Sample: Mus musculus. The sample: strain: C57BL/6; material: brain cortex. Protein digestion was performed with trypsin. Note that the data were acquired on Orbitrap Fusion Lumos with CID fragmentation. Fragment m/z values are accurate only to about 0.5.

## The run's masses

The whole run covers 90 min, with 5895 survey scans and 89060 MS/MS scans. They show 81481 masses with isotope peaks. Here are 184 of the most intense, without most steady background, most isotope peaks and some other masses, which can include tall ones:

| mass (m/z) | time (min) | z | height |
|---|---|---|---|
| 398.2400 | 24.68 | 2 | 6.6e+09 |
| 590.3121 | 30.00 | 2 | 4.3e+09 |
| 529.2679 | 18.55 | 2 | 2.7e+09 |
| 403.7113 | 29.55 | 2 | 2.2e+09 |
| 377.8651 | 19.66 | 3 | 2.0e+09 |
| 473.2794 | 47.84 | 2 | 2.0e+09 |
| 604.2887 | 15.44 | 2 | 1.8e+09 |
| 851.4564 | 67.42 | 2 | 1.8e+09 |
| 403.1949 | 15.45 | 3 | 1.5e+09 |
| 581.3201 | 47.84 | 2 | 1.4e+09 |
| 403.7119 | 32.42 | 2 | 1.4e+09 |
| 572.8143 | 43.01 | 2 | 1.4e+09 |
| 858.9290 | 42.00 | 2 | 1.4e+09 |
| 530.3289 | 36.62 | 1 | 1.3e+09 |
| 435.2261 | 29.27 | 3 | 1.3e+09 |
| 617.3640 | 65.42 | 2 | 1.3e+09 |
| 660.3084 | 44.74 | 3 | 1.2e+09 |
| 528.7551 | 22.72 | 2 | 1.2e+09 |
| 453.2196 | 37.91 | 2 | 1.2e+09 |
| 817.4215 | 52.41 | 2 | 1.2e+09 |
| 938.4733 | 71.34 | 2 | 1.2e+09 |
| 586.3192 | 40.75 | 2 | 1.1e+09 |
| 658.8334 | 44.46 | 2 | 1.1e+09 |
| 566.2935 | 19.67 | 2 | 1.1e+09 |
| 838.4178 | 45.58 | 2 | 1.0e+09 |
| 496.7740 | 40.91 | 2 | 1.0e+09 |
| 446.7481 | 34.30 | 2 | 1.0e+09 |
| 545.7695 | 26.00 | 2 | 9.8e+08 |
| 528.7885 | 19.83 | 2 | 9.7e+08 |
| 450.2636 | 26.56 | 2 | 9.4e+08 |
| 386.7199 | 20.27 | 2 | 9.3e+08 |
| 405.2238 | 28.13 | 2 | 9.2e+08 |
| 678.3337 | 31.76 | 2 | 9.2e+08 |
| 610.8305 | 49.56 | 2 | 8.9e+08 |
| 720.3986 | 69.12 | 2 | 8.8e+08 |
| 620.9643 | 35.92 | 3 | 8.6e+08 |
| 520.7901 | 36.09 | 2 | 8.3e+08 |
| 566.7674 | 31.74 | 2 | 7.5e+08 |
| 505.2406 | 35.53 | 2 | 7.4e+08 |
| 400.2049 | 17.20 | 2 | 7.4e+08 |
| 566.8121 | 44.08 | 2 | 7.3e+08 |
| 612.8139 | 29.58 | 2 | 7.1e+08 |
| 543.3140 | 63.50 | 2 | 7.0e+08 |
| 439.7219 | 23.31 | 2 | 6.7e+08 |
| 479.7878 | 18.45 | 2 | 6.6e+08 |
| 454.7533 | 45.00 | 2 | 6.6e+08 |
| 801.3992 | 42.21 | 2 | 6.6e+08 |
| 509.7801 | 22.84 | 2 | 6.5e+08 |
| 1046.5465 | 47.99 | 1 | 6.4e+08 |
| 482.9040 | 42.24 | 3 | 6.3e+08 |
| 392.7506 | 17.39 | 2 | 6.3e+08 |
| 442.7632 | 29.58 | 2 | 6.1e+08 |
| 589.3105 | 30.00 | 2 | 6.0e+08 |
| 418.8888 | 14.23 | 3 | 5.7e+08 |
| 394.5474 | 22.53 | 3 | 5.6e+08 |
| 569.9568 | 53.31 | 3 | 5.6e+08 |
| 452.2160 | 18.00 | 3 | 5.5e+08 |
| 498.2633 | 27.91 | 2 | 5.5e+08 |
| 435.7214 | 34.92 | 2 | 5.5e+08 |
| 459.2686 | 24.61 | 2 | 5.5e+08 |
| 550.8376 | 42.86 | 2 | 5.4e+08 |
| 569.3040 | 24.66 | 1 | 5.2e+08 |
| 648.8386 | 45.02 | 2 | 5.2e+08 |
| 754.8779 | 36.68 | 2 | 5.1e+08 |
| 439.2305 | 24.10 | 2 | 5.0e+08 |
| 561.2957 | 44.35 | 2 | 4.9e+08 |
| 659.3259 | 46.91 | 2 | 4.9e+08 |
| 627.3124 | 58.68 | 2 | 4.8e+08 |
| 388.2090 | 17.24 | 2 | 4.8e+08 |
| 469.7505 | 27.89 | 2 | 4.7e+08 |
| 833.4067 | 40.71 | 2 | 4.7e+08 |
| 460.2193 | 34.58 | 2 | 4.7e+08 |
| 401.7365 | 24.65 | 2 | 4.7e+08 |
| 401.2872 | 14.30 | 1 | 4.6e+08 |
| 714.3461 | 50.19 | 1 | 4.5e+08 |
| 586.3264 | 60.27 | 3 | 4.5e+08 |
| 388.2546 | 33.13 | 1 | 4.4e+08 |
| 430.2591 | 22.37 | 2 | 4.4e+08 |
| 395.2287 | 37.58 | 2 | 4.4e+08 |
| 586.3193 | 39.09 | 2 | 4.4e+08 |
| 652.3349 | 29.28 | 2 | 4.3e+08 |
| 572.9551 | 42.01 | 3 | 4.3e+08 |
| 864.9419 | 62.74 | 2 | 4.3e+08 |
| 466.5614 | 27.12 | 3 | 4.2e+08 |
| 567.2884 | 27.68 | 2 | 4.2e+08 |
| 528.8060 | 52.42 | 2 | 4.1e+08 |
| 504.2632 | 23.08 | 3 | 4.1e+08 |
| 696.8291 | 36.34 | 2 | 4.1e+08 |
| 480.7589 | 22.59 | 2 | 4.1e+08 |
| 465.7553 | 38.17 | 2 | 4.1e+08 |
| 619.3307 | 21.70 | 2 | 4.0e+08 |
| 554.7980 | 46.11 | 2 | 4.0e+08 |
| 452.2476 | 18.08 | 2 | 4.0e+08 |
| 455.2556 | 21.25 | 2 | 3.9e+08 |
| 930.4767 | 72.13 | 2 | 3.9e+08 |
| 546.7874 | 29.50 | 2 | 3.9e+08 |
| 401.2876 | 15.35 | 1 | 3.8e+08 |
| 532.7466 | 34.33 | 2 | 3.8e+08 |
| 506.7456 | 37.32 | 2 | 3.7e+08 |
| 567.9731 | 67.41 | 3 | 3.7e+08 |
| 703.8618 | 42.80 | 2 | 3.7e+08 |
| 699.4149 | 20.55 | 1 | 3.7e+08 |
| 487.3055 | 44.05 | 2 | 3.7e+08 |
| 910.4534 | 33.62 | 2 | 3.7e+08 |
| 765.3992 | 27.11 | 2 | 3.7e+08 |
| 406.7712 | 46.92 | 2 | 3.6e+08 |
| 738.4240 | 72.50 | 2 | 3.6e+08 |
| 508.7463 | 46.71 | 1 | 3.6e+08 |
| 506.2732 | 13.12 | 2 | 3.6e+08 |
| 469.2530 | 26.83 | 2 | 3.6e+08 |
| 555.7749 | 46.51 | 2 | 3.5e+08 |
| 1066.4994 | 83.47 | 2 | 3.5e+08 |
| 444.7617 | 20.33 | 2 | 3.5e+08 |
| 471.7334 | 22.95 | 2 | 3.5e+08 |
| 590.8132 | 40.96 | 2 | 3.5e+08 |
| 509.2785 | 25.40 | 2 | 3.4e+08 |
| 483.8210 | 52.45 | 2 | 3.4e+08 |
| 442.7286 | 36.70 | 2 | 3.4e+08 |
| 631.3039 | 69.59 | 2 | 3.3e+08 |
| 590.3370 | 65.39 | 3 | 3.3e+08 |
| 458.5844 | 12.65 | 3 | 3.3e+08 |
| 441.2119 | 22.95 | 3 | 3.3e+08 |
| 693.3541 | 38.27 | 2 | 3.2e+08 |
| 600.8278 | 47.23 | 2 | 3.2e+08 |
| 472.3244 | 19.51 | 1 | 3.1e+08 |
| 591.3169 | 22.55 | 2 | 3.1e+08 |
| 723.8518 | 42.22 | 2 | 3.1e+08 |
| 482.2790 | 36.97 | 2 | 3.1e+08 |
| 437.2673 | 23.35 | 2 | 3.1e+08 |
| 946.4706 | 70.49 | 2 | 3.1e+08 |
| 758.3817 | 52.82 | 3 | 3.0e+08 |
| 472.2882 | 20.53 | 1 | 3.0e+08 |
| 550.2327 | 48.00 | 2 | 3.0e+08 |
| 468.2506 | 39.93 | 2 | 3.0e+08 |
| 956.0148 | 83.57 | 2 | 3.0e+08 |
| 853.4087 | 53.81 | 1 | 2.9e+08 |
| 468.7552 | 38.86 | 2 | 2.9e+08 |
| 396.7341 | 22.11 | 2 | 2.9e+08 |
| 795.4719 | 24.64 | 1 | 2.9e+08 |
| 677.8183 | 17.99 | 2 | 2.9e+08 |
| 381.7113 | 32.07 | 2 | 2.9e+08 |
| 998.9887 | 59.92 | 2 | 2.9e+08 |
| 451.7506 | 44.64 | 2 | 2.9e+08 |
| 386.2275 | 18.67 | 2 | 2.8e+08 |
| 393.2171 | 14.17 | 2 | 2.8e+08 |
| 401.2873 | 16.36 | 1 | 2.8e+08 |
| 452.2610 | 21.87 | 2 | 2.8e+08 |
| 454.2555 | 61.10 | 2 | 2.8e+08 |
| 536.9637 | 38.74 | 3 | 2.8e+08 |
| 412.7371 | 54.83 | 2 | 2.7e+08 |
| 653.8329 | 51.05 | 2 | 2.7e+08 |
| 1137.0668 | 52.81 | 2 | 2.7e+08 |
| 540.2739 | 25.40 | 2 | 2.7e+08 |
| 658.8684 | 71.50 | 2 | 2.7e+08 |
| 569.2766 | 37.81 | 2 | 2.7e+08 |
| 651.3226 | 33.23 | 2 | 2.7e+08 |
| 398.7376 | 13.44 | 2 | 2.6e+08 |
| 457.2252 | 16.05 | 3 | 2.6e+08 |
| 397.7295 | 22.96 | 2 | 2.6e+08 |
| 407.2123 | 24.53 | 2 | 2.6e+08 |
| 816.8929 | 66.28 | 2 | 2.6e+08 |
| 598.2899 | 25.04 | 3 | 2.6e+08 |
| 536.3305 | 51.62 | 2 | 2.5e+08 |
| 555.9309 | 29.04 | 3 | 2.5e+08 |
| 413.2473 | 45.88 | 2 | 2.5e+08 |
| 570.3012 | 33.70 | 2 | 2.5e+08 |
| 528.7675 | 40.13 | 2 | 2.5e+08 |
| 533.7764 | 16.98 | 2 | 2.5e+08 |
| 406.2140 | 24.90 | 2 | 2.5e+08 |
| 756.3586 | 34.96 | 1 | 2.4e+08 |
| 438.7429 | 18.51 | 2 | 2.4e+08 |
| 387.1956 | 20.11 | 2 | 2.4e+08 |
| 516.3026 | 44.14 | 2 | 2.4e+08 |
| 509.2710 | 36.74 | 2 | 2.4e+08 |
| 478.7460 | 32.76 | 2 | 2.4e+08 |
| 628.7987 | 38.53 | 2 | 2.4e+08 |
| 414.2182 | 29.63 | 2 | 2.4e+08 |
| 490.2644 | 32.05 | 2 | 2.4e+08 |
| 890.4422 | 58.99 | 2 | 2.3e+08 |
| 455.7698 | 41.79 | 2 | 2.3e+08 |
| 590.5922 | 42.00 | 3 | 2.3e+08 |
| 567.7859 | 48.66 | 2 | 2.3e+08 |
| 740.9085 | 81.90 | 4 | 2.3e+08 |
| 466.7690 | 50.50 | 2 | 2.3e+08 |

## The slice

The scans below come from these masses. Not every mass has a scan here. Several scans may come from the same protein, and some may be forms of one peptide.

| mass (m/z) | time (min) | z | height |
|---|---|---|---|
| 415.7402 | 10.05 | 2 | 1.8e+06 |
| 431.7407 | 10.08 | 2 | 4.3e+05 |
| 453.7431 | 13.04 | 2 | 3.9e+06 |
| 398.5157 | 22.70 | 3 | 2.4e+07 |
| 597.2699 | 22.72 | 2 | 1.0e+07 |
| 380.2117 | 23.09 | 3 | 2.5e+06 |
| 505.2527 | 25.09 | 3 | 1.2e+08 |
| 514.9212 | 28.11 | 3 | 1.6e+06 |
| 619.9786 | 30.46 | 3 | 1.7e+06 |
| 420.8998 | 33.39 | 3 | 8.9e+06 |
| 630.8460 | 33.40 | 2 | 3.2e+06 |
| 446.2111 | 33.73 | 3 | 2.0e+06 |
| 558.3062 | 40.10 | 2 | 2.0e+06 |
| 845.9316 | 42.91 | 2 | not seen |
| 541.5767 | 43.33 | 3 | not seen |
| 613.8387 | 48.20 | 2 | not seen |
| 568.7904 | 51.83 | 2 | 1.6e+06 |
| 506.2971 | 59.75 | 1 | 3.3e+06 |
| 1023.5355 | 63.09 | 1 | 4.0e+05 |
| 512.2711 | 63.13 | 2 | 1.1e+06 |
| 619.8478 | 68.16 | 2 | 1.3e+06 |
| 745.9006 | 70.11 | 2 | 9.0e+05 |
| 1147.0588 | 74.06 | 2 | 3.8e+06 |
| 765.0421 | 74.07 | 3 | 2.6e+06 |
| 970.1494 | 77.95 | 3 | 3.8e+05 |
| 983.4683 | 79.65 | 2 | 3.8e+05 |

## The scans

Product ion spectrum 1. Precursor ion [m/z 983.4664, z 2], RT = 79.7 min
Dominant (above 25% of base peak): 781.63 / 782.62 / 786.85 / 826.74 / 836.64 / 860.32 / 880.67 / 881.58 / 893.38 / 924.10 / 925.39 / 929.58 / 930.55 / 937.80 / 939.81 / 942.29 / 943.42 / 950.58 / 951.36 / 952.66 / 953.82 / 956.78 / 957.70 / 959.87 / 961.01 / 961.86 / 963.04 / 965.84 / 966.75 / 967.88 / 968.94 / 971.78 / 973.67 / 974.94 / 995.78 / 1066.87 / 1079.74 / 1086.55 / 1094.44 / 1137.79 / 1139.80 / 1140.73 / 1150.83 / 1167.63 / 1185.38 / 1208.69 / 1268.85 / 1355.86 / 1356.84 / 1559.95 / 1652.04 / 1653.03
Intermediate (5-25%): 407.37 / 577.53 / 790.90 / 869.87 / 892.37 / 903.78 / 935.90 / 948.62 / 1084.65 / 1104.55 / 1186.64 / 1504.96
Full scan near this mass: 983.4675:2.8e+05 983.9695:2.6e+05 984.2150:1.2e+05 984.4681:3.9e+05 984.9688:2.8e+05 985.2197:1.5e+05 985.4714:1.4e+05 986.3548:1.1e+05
Possible identities:
1. WQFM[Oxidation]SEGSDVGFGIFLK picked at isotope +2, very strong
Fragment matches:
  407.37 y3
  577.53 y5
  781.63 y7
  782.62 y7 iso1
  880.67 y8
  973.67 p-H2O++
  995.78 y9
  1084.65 b9
  1139.80 y11
  1140.73 y11 iso1
  1268.85 y12
  1355.86 y13
  1356.84 y13 iso1

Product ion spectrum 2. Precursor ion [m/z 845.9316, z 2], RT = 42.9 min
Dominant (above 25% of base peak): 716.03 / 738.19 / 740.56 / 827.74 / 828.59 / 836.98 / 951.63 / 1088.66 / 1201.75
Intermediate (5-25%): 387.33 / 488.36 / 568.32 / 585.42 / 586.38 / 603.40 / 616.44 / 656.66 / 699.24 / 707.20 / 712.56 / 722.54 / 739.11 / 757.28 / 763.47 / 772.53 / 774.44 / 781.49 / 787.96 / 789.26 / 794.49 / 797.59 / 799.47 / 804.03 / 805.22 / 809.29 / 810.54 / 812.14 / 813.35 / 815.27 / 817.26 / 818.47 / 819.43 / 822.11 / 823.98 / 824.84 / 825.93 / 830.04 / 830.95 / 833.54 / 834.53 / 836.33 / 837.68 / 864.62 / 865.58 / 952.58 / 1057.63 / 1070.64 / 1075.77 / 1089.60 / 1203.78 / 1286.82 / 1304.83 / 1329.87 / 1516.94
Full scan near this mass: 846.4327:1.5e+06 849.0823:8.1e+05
Possible identities:
1. FLTQLHSTFQTPDR, very strong
Fragment matches:
  387.33 y3
  488.36 y4
  585.42 b5-H2O
  603.40 b5
  616.44 y5
  656.66 y11-H2O++
  712.56 a6
  716.03 y12++
  722.54 b6-H2O
  740.56 b6
  763.47 y6
  772.53 y13++
  810.54 b7-NH3
  827.74 b7
  828.59 b7 iso1
  836.98 p-H2O++
  864.62 y7
  865.58 y7 iso1
  951.63 y8
  952.58 y8 iso1
  1057.63 b9-H2O
  1070.64 y9-H2O
  1075.77 b9
  1088.66 y9
  1089.60 y9 iso1
  1201.75 y10
  1203.78 b10
  1286.82 b11-H2O
  1304.83 b11
  1329.87 y11
  1516.94 b13

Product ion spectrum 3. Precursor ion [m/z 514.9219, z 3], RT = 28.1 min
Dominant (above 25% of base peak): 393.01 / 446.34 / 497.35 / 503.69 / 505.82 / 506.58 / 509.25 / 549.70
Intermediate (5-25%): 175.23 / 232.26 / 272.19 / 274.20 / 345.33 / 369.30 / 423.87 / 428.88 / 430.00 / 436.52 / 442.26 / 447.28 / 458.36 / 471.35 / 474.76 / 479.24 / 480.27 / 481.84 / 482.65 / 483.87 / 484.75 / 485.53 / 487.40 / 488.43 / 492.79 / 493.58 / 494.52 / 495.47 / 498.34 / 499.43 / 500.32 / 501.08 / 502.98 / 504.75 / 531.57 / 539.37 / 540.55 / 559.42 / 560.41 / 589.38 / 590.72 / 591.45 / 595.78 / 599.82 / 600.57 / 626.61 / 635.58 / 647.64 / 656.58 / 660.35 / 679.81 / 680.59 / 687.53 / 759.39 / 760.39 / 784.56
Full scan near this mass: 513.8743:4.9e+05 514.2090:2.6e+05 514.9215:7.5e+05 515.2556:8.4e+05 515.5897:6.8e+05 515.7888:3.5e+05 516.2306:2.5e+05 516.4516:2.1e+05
Possible identities:
1. GSHSQ[Deamidated]SSSPGALTLGR, moderate
Fragment matches:
  175.23 y1
  232.26 y2
  345.33 y3
  369.30 b4
  393.01 y8++
  428.88 b9++
  436.52 y9++
  446.34 y4
  447.28 y4 iso1
  483.87 b11-H2O++
  492.79 b11++
  509.25 p-H2O+++
  540.55 b12-H2O++
  549.70 b12++
  559.42 y5
  560.41 y5 iso1
  599.82 b13++
  647.64 b14-H2O++
  656.58 b14++
  687.53 y7
  759.39 b8
  760.39 b8 iso1
  784.56 y8

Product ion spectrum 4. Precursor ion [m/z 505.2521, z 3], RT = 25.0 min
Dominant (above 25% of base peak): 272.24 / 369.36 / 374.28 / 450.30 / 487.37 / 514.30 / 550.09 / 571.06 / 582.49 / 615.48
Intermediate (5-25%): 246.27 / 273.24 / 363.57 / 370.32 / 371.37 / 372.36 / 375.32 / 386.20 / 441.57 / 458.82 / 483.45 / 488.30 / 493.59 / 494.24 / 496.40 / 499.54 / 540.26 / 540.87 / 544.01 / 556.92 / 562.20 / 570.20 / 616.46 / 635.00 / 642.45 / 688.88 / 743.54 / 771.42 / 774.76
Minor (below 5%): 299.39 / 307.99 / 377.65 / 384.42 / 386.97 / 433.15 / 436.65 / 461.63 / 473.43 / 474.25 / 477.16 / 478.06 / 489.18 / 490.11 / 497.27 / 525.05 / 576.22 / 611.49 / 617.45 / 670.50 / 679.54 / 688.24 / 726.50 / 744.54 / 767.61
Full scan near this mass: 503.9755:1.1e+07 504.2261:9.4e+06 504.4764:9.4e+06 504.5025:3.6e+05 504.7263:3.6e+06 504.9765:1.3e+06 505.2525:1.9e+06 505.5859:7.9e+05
Possible identities:
1. HEEFLDQLQQAR, moderate
Fragment matches:
  246.27 y2
  272.24 b4++
  372.36 y6++
  374.28 y3
  375.32 y3 iso1
  386.20 b6++
  450.30 b7++
  499.54 p-H2O+++
  571.06 b9++
  615.48 y5
  616.46 y5 iso1
  688.88 y11++
  743.54 y6
  744.54 y6 iso1
  771.42 b6

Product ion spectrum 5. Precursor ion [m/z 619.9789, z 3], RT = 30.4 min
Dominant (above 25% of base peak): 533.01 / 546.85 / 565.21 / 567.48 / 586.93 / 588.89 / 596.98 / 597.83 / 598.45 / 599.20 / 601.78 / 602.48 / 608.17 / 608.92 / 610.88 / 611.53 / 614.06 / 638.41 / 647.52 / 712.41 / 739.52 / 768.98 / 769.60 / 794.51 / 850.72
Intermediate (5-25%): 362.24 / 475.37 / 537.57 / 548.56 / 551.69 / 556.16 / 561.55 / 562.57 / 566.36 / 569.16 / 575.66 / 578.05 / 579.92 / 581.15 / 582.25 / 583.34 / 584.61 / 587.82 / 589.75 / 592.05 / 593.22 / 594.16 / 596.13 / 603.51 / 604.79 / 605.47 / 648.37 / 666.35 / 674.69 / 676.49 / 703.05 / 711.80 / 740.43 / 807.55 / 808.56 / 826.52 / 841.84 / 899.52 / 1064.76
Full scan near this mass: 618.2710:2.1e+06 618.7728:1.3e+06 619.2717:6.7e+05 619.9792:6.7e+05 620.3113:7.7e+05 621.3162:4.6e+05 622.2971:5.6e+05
Possible identities:
1. ASYNETKPEVTYISQK, very strong
Fragment matches:
  362.24 y3
  475.37 y4
  533.01 y9++
  565.21 b5
  566.36 b5 iso1
  567.48 y14+++
  596.98 y10++
  610.88 b11++
  614.06 p-H2O+++
  638.41 y5
  647.52 y11++
  666.35 b6
  739.52 y6
  740.43 y6 iso1
  768.98 y13++
  794.51 b7
  850.72 y14++
  1064.76 y9

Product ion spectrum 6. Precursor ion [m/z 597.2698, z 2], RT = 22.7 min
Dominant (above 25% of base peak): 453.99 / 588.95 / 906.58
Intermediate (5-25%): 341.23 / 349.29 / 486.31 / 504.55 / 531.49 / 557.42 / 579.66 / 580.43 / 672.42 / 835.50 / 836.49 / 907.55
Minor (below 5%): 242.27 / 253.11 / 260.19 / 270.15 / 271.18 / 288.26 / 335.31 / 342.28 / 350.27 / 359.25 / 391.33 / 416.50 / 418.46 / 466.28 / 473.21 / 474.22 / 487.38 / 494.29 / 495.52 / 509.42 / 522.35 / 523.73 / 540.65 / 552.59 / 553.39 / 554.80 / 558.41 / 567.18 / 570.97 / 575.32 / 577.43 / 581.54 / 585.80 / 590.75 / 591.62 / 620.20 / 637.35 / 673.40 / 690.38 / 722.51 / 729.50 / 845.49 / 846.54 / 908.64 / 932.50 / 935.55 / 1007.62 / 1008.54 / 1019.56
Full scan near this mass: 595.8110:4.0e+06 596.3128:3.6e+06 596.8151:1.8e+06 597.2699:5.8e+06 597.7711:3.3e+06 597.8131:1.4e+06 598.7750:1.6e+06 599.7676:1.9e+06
Possible identities:
1. WTAYDAHSSR, very strong
Fragment matches:
  270.15 b2-H2O
  288.26 b2
  341.23 b3-H2O
  349.29 y3
  350.27 y3 iso1
  453.99 y8++
  486.31 y4
  487.38 y4 iso1
  494.29 a4
  504.55 y9++
  522.35 b4
  557.42 y5
  558.41 y5 iso1
  637.35 b5
  672.42 y6
  673.40 y6 iso1
  835.50 y7
  836.49 y7 iso1
  845.49 b7
  846.54 b7 iso1
  906.58 y8
  907.55 y8 iso1
  1007.62 y9
  1008.54 y9 iso1

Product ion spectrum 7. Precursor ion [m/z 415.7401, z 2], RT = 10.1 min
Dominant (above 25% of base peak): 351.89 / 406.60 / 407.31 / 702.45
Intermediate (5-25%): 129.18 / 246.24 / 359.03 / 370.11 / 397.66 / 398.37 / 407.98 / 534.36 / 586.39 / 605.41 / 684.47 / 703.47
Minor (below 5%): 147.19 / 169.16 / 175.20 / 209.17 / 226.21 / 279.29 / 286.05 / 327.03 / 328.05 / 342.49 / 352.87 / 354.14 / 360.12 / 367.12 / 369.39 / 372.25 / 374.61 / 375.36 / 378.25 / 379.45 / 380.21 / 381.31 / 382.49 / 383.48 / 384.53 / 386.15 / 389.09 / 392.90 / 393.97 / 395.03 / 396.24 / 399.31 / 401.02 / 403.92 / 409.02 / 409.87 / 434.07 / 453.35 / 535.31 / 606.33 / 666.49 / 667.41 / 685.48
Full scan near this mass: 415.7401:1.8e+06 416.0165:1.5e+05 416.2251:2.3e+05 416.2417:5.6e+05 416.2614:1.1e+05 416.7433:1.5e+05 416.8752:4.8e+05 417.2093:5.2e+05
Possible identities:
1. KPAGVSGSK, very strong
Fragment matches:
  129.18 y1-H2O
  209.17 b2-NH3
  226.21 b2
  279.29 b3-H2O
  351.89 y8++
  378.25 y4
  406.60 p-H2O++
  453.35 b5
  534.36 y6
  535.31 y6 iso1
  605.41 y7
  606.33 y7 iso1
  702.45 y8
  703.47 y8 iso1

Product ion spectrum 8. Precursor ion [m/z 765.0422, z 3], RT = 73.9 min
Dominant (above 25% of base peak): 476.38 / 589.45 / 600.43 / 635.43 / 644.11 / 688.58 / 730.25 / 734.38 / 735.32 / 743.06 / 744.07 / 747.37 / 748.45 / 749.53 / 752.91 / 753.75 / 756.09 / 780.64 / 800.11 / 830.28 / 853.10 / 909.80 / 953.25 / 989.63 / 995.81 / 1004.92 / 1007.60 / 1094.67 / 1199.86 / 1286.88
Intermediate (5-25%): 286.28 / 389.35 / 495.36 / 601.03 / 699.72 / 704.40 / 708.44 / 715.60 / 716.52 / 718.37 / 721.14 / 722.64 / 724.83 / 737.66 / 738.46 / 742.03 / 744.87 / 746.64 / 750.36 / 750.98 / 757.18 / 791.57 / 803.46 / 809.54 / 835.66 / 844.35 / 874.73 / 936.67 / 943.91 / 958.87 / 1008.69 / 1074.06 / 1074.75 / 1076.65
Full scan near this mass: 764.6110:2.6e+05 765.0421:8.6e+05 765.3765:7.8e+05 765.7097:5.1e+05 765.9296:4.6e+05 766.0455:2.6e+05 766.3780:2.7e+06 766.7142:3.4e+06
Possible identities:
1. GEVPC[+47.9847]TVTTASPLDDAVLSELK, very weak
Fragment matches:
  286.28 b3
  389.35 y3
  476.38 y4
  495.36 y9++
  589.45 y5
  600.43 y11++
  635.43 b6
  644.11 y12++
  688.58 y6
  721.14 y14-H2O++
  730.25 y14++
  734.38 b7
  780.64 y15++
  803.46 b16++
  830.28 y16++
  853.10 b17++
  874.73 y8
  909.80 b18++
  953.25 b19++
  989.63 y9
  1004.92 y19++
  1007.60 b10
  1008.69 b10 iso1
  1074.06 b21++
  1094.67 b11
  1199.86 y11
  1286.88 y12

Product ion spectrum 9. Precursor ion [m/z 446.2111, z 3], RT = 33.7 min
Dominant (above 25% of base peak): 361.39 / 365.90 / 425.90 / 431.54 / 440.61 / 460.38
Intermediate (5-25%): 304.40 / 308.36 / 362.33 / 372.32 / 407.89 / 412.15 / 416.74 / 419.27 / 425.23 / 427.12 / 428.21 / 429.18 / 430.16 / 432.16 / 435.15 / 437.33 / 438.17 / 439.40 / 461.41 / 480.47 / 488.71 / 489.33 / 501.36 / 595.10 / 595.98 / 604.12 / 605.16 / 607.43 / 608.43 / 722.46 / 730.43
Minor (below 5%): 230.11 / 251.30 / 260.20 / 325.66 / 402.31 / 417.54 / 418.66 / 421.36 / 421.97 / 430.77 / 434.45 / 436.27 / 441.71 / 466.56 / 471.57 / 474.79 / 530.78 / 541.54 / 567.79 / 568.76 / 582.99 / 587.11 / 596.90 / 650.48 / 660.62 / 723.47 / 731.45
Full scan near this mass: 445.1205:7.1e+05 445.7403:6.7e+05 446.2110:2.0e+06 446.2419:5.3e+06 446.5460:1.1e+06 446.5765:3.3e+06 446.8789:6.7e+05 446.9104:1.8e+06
Possible identities: unassigned

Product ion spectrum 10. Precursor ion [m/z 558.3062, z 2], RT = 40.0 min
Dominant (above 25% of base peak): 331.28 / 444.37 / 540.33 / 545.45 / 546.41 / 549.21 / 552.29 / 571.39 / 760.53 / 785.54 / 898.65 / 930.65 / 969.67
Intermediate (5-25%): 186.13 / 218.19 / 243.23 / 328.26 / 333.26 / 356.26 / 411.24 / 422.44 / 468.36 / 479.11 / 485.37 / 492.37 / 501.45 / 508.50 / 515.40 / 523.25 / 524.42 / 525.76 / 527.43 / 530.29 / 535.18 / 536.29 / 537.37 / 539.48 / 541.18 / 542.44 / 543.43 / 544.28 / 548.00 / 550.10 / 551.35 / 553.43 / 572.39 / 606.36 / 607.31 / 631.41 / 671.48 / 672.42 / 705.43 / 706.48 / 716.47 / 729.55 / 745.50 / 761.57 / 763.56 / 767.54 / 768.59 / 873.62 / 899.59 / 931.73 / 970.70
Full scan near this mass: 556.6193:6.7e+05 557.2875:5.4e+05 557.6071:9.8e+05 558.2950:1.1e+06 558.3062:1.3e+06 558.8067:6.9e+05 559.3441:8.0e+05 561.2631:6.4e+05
Possible identities:
1. NAGQTVTIIAQ, very strong
Fragment matches:
  186.13 b2
  218.19 y2
  243.23 b3
  331.28 y3
  444.37 y4
  527.43 y5-H2O
  543.43 a6
  545.45 y5
  546.41 y5 iso1
  549.21 p-H2O++
  571.39 b6
  572.39 b6 iso1
  672.42 b7
  745.50 y7
  767.54 b8-H2O
  785.54 b8
  873.62 y8
  898.65 b9
  899.59 b9 iso1
  930.65 y9
  931.73 y9 iso1
  969.67 b10
  970.70 b10 iso1

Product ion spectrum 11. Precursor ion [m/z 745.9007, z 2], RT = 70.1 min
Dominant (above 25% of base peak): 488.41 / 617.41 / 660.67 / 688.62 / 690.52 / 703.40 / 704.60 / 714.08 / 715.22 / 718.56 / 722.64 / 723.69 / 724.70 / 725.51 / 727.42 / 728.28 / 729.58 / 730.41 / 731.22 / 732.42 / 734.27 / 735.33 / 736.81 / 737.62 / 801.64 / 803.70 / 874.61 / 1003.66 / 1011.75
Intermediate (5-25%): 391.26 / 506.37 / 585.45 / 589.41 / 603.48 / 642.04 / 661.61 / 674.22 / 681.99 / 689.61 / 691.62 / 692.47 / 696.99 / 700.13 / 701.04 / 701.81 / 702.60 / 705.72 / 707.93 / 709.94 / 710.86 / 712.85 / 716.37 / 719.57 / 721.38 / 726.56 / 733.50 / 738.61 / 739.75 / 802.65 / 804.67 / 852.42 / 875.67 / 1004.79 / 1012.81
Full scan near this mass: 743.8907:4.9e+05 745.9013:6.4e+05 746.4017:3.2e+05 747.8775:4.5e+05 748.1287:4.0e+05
Possible identities:
1. [Gln->pyro-Glu]-QPLSAHALSDLLSR, very strong
Fragment matches:
  391.26 b4-H2O
  488.41 y4
  585.45 y5-H2O or y11++
  589.41 a6
  603.48 y5
  617.41 b6
  642.04 y12++
  688.62 b7
  689.61 b7 iso1
  690.52 y6
  691.62 y6 iso1
  736.81 p-H2O++
  801.64 b8
  802.65 b8 iso1
  803.70 y7
  804.67 y7 iso1
  874.61 y8
  875.67 y8 iso1
  1003.66 b10
  1004.79 b10 iso1
  1011.75 y9
  1012.81 y9 iso1

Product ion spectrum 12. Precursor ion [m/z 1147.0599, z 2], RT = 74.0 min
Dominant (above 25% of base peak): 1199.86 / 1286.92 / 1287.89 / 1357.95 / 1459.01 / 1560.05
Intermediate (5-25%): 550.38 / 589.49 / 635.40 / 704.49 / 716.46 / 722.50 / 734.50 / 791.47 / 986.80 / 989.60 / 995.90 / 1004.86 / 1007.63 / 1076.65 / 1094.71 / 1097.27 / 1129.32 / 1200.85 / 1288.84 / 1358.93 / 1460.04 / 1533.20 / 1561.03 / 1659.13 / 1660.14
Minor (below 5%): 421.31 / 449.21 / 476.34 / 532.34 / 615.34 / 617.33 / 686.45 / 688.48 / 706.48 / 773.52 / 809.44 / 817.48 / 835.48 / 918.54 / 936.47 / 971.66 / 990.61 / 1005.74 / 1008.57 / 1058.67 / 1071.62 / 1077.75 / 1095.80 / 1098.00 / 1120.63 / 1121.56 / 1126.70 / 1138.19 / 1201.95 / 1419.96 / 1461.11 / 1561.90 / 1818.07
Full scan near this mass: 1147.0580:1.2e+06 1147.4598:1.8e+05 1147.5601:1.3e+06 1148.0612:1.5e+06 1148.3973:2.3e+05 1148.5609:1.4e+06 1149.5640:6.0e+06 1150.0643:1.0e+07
Possible identities:
1. GEVPC[+47.9847]TVTTASPLDDAVLSELK, weak
Fragment matches:
  476.34 y4
  589.49 y5
  617.33 b6-H2O
  635.40 b6
  706.48 a7
  716.46 b7-H2O
  734.50 b7
  817.48 b8-H2O
  835.48 b8
  918.54 b9-H2O
  936.47 b9
  971.66 y9-H2O
  989.60 b10-H2O
  995.90 y19-H2O++
  1004.86 y19++
  1007.63 b10
  1008.57 b10 iso1
  1076.65 b11-H2O
  1077.75 b11-H2O iso1
  1094.71 b11
  1095.80 b11 iso1
  1199.86 y11
  1200.85 y11 iso1
  1286.92 y12
  1287.89 y12 iso1
  1357.95 y13
  1358.93 y13 iso1
  1419.96 b14
  1459.01 y14
  1460.04 y14 iso1
  1560.05 y15
  1561.03 y15 iso1
  1659.13 y16
  1660.14 y16 iso1
  1818.07 b18

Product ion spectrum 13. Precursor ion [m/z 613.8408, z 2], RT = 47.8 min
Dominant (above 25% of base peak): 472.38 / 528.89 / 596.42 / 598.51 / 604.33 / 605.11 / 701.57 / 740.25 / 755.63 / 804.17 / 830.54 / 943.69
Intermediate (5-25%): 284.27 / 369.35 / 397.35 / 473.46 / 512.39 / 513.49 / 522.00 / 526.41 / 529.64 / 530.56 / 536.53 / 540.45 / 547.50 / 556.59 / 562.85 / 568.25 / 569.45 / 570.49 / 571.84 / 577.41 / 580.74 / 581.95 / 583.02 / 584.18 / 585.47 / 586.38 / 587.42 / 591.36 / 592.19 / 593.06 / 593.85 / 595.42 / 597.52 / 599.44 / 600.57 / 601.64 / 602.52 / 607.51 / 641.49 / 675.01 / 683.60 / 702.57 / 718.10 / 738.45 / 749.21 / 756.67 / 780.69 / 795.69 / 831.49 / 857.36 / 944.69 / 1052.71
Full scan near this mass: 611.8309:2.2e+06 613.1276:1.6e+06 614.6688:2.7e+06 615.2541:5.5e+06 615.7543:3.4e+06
Possible identities:
1. GLLLEDNPSIR, very strong
Fragment matches:
  284.27 b3
  369.35 a4
  397.35 b4
  472.38 y4
  473.46 y4 iso1
  526.41 b5
  528.89 y9++
  568.25 y5-H2O
  569.45 y5-NH3
  585.47 y10++
  586.38 y5
  587.42 y5 iso1
  605.11 p-H2O++
  641.49 b6
  701.57 y6
  702.57 y6 iso1
  738.45 b7-NH3
  755.63 b7
  756.67 b7 iso1
  830.54 y7
  831.49 y7 iso1
  943.69 y8
  944.69 y8 iso1
  1052.71 b10

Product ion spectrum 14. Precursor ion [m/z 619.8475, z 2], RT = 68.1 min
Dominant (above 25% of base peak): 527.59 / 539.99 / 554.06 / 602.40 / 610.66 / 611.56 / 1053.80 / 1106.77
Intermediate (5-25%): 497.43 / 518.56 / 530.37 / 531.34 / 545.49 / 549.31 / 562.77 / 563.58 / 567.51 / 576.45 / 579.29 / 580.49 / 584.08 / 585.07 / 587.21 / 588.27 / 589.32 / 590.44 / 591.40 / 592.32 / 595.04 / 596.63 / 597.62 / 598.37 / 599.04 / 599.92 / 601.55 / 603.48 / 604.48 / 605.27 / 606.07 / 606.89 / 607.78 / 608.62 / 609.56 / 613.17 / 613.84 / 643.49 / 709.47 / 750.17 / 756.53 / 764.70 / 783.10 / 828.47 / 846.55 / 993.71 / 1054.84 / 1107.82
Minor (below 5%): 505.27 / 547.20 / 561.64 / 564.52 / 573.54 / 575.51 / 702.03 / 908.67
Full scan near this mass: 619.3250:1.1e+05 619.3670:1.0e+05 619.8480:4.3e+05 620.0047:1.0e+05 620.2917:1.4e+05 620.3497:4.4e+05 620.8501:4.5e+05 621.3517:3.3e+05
Possible identities:
1. NAPSLLIHFIN, very strong
Fragment matches:
  527.59 y9++
  530.37 y4
  531.34 y4 iso1
  554.06 b10++ or y10-H2O++
  610.66 p-H2O++
  643.49 y5
  709.47 b7
  756.53 y6
  846.55 b8
  993.71 b9
  1053.80 y9
  1054.84 y9 iso1
  1106.77 b10
  1107.82 b10 iso1

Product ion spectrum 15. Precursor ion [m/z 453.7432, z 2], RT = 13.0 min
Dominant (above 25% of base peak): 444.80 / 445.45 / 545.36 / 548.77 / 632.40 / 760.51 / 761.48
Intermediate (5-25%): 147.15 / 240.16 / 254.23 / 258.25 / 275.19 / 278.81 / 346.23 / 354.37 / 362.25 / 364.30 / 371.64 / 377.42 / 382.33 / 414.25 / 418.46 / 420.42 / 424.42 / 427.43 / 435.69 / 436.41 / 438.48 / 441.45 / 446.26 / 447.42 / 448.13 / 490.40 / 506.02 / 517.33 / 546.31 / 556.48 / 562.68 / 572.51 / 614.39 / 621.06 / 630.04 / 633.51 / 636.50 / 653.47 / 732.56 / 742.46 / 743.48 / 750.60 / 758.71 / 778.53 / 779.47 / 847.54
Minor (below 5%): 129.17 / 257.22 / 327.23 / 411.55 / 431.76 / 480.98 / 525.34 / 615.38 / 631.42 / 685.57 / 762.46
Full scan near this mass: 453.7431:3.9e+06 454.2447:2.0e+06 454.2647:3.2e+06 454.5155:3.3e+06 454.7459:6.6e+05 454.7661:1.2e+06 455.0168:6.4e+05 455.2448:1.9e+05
Possible identities:
1. RPQYSQK, very strong
Fragment matches:
  147.15 y1
  254.23 b2
  257.22 y2-H2O
  258.25 y2-NH3
  275.19 y2
  327.23 y5++
  354.37 a3
  362.25 y3
  364.30 b3-H2O
  382.33 b3
  444.80 p-H2O++
  517.33 a4
  525.34 y4
  545.36 b4
  546.31 b4 iso1
  614.39 b5-H2O
  632.40 b5
  633.51 b5 iso1
  653.47 y5
  742.46 b6-H2O
  743.48 b6-NH3
  750.60 y6
  760.51 b6
  761.48 b6 iso1

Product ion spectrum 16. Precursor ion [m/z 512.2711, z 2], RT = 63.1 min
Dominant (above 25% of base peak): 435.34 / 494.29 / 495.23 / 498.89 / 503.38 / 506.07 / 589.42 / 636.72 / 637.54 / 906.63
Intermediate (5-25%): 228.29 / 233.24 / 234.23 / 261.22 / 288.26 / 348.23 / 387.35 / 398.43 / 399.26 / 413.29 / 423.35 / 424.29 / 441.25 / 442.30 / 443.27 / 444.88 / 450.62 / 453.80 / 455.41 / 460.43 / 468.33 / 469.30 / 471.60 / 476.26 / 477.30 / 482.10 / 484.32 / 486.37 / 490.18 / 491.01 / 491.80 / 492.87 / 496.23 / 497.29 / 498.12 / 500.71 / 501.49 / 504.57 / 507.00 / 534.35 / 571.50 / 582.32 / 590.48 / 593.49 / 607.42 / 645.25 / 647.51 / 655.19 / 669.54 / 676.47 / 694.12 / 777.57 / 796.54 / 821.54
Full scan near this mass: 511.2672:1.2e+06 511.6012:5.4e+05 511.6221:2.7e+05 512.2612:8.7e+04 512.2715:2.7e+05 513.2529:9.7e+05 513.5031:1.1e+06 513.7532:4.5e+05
Possible identities:
1. QSILFSTEV, strong
Fragment matches:
  348.23 y3
  435.34 y4
  442.30 b4
  443.27 b4 iso1
  503.38 p-H2O++
  571.50 b5-H2O
  582.32 y5
  589.42 b5
  590.48 b5 iso1
  676.47 b6
  777.57 b7
  906.63 b8

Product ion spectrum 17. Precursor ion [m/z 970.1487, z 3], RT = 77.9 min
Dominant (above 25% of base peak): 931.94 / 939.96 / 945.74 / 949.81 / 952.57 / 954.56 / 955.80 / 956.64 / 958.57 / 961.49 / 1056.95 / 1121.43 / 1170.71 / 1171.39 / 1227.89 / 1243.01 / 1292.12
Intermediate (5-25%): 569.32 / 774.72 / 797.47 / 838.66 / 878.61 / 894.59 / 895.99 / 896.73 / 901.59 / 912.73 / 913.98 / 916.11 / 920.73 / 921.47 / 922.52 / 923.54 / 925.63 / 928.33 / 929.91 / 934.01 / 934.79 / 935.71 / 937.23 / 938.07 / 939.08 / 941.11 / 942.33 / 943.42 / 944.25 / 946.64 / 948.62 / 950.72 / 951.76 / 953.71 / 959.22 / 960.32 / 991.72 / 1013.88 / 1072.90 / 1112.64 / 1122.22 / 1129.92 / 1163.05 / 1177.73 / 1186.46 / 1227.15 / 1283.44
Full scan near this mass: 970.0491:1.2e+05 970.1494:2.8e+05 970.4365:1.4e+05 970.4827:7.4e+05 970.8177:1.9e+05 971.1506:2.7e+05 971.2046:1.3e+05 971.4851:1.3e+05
Possible identities:
1. YYELVESYADQRPESSLLNLISYR, very strong
Fragment matches:
  569.32 b4
  774.72 y13++
  797.47 b6
  838.66 y14++
  878.61 y7
  895.99 y15++
  916.11 b15++ or y23+++
  931.94 y16++
  991.72 y8
  1056.95 y18++
  1121.43 y19++
  1170.71 y20++
  1227.15 y21++
  1292.12 y22++

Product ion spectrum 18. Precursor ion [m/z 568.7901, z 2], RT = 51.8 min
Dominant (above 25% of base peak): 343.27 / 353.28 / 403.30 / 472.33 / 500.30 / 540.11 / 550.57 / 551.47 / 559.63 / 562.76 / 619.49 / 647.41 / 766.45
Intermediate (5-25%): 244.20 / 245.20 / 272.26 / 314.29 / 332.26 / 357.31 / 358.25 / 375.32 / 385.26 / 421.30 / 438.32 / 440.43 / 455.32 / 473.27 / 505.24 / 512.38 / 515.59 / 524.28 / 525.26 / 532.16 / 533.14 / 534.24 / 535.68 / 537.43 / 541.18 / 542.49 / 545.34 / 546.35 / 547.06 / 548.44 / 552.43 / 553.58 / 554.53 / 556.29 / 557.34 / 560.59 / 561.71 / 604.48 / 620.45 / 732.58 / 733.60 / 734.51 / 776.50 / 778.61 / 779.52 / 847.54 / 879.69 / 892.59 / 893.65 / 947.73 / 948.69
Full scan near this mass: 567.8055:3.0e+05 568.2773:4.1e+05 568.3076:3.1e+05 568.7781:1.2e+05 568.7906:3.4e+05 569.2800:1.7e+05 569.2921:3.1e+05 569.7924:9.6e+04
Possible identities:
1. EQLFFEAPR, very strong
Fragment matches:
  272.26 y2
  343.27 y3 or a3
  353.28 b3-H2O
  440.43 y7++
  455.32 y4-NH3
  472.33 y4
  473.27 y4 iso1
  500.30 b4-H2O
  559.63 p-H2O++
  619.49 y5
  620.45 y5 iso1
  647.41 b5-H2O
  766.45 y6
  776.50 b6-H2O
  847.54 b7-H2O

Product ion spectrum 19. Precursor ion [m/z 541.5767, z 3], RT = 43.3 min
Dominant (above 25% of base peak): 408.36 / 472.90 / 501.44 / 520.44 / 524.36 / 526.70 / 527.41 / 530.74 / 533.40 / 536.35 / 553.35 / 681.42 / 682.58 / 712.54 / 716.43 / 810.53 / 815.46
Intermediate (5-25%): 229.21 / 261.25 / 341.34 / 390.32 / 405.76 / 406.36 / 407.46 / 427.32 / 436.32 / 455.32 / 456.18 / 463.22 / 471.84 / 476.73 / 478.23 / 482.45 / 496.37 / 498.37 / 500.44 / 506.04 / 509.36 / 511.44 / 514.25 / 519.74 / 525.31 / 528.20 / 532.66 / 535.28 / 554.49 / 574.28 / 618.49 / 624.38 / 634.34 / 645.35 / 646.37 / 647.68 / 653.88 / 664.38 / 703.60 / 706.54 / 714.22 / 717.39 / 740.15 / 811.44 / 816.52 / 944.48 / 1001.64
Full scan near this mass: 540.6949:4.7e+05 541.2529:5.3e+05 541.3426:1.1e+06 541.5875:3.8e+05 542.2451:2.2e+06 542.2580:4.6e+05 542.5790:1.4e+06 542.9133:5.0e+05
Possible identities:
1. YGGM[Oxidation]FAAVEGAYENK, very strong
Fragment matches:
  261.25 y2
  341.34 y6++
  390.32 y3
  405.76 y7++
  407.46 b8++
  455.32 y8++
  471.84 b9++
  500.44 b10++
  526.70 y10++
  535.28 y4-H2O
  553.35 y4
  554.49 y4 iso1
  624.38 y5
  664.38 y6-NH3 or y12-H2O++
  681.42 y6
  682.58 y6 iso1
  714.22 b7
  810.53 y7
  811.44 y7 iso1

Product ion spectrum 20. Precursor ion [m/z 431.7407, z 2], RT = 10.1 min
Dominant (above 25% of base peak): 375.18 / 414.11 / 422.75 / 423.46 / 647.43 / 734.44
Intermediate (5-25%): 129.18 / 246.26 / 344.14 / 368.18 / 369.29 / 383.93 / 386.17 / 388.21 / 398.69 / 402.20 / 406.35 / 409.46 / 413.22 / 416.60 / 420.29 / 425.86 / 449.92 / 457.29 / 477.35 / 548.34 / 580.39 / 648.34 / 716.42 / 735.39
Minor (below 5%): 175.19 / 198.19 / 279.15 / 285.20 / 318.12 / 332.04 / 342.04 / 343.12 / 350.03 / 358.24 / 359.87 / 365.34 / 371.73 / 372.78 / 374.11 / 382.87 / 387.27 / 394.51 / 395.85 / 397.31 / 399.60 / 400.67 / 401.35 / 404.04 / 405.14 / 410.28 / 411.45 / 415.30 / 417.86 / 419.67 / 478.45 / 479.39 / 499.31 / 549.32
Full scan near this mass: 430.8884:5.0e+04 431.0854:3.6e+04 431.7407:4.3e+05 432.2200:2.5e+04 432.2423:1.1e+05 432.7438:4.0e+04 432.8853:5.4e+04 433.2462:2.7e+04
Possible identities:
1. KSVAAGSSR, very strong
Fragment matches:
  175.19 y1
  198.19 b2-H2O
  386.17 b4
  387.27 b4 iso1
  388.21 y4-H2O
  406.35 y4
  422.75 p-H2O++
  457.29 b5
  477.35 y5
  478.45 y5 iso1
  548.34 y6
  549.32 y6 iso1
  647.43 y7
  648.34 y7 iso1
  716.42 y8-H2O
  734.44 y8
  735.39 y8 iso1

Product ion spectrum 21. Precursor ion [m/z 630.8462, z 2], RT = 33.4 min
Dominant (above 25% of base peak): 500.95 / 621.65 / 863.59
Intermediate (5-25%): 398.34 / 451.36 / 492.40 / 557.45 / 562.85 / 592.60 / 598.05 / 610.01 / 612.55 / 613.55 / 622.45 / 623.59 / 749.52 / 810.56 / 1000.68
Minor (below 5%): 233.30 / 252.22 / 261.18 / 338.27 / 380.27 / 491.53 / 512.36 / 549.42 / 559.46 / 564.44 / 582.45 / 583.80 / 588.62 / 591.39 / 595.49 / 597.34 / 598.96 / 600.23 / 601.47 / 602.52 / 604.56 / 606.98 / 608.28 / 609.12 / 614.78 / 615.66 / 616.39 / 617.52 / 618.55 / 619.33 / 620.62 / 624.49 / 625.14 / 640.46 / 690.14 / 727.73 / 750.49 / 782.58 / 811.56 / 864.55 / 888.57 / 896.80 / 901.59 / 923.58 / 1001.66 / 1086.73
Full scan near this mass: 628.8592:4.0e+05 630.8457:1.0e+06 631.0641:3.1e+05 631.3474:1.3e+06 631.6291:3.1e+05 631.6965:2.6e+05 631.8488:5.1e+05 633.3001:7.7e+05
Possible identities:
1. FLHNQGIIYR, very strong
Fragment matches:
  233.30 a2
  338.27 y2
  380.27 b3-H2O
  398.34 b3
  451.36 y3
  500.95 y8++
  512.36 b4
  557.45 y9++
  564.44 y4
  640.46 b5
  749.52 y6
  750.49 y6 iso1
  810.56 b7
  811.56 b7 iso1
  863.59 y7
  864.55 y7 iso1
  923.58 b8
  1000.68 y8
  1001.66 y8 iso1
  1086.73 b9

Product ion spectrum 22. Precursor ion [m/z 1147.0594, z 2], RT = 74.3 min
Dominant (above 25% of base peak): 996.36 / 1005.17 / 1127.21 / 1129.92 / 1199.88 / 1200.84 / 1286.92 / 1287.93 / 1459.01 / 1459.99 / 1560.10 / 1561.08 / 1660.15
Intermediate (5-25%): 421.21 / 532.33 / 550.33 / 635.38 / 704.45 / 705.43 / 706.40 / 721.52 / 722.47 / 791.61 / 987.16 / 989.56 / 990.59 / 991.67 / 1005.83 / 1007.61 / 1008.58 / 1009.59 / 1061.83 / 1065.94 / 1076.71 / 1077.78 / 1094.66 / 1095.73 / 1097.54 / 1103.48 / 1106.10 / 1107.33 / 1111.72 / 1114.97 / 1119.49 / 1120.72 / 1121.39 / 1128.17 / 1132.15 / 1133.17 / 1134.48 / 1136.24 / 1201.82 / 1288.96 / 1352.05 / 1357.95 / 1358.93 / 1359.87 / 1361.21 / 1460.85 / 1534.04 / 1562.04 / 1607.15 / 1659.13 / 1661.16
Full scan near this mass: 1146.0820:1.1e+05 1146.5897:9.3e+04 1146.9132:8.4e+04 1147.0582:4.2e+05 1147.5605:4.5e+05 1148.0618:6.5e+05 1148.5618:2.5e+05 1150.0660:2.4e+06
Possible identities:
1. GEVPC[+47.9847]TVTTASPLDDAVLSELK, very weak
Fragment matches:
  635.38 b6
  989.56 b10-H2O
  1007.61 b10
  1008.58 b10 iso1
  1076.71 b11-H2O
  1094.66 b11
  1199.88 y11
  1286.92 y12
  1357.95 y13
  1358.93 y13 iso1
  1459.01 y14
  1459.99 y14 iso1
  1560.10 y15
  1659.13 y16

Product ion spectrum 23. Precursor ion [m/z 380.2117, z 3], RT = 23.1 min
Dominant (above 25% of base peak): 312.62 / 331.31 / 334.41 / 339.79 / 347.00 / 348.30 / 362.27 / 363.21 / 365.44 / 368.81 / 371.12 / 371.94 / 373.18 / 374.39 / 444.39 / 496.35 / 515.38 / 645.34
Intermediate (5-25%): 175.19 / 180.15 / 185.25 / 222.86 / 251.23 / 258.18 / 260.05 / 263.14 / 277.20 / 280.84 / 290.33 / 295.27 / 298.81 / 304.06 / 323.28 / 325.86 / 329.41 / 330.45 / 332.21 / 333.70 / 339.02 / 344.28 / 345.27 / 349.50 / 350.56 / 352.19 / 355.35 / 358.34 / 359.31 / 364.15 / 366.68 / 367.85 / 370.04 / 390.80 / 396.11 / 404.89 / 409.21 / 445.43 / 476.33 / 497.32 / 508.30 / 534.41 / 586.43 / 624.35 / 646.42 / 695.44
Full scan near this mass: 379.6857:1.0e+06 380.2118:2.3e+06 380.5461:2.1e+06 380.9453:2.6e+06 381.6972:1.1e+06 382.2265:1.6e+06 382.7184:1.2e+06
Possible identities:
1. ASHEQAAIALK, very strong
Fragment matches:
  258.18 y5++
  277.20 b5++
  312.62 b6++
  331.31 y3
  348.30 b7++
  374.39 p-H2O+++
  404.89 b8++
  444.39 y4
  445.43 y4 iso1
  515.38 y5
  534.41 y10++
  586.43 y6
  624.35 b6
  695.44 b7

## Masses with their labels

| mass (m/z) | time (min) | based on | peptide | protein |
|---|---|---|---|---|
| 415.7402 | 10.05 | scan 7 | KPAGVSGSK | Tex2 |
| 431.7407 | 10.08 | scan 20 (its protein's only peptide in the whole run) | KSVAAGSSR | Trip12 (rests on one peptide) |
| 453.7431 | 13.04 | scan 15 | RPQYSQK | Fry |
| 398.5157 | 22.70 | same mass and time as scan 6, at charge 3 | WTAYDAHSSR | Atp6v0a1 |
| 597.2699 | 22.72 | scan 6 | WTAYDAHSSR | Atp6v0a1 |
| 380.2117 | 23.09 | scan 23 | ASHEQAAIALK | Dlg4 |
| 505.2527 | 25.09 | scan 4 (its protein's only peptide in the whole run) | HEEFLDQLQQAR (uncertain) | Dlec1, if the peptide is right (rests on one peptide) |
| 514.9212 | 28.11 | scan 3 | GSHSQ[Deamidated]SSSPGALTLGR (uncertain) | Syn1, if the peptide is right |
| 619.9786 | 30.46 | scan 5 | ASYNETKPEVTYISQK | Tex2 |
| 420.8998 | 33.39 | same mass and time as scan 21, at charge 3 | FLHNQGIIYR | Prkcg |
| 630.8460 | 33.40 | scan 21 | FLHNQGIIYR | Prkcg |
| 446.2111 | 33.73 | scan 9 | unknown | - |
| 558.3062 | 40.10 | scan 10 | NAGQTVTIIAQ | Dlg4 |
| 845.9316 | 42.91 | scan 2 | FLTQLHSTFQTPDR | Prkcg |
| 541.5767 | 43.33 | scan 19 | YGGM[Oxidation]FAAVEGAYENK | Crmp1 |
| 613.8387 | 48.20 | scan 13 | GLLLEDNPSIR | Eml5 (or a close relative) |
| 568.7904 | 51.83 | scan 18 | EQLFFEAPR | Eml5 (or a close relative) |
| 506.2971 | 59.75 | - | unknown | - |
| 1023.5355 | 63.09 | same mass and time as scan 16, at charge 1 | QSILFSTEV | Bcr |
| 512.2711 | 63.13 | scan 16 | QSILFSTEV | Bcr |
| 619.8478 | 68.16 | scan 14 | NAPSLLIHFIN | Atp6v0a1 |
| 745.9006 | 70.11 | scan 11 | [Gln->pyro-Glu]-QPLSAHALSDLLSR | Fry |
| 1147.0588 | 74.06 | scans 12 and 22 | GEVPC[+47.9847]TVTTASPLDDAVLSELK (only a guess) | Atp5po, if the peptide is right |
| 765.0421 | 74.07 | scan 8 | GEVPC[+47.9847]TVTTASPLDDAVLSELK (only a guess) | Atp5po, if the peptide is right |
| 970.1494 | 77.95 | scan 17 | YYELVESYADQRPESSLLNLISYR | Tsc2 |
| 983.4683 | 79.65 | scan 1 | WQFM[Oxidation]SEGSDVGFGIFLK picked at isotope +2 | Sec14l2 |

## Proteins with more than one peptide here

- Scans 2 and 21: 2 peptides of Protein kinase C gamma type (Prkcg, P63318). These scans cover residues 416-429 and 470-479 of its 697 residues.
- Scans 5 and 7: 2 peptides of Testis-expressed protein 2 (Tex2, Q6ZPJ0). These scans cover residues 590-605 and 717-725 of its 1128 residues.
- Scans 6 and 14: 2 peptides of V-type proton ATPase 116 kDa subunit a 1 (Atp6v0a1, Q9Z1G4). These scans cover residues 602-622 of its 839 residues.
- Scans 10 and 23: 2 peptides of Disks large homolog 4 (Dlg4, Q62108). These scans cover residues 370-391 of its 724 residues.
- Scans 11 and 15: 2 peptides of Protein furry homolog (Fry, E9Q8I9). These scans cover residues 1879-1892 and 2393-2399 of its 3020 residues.
- Scans 13 and 18: 2 peptides of Echinoderm microtubule-associated protein-like 5 (Eml5, Q8BQM8). These scans cover residues 952-962 and 1148-1156 of its 1977 residues. Each could also come from a close relative.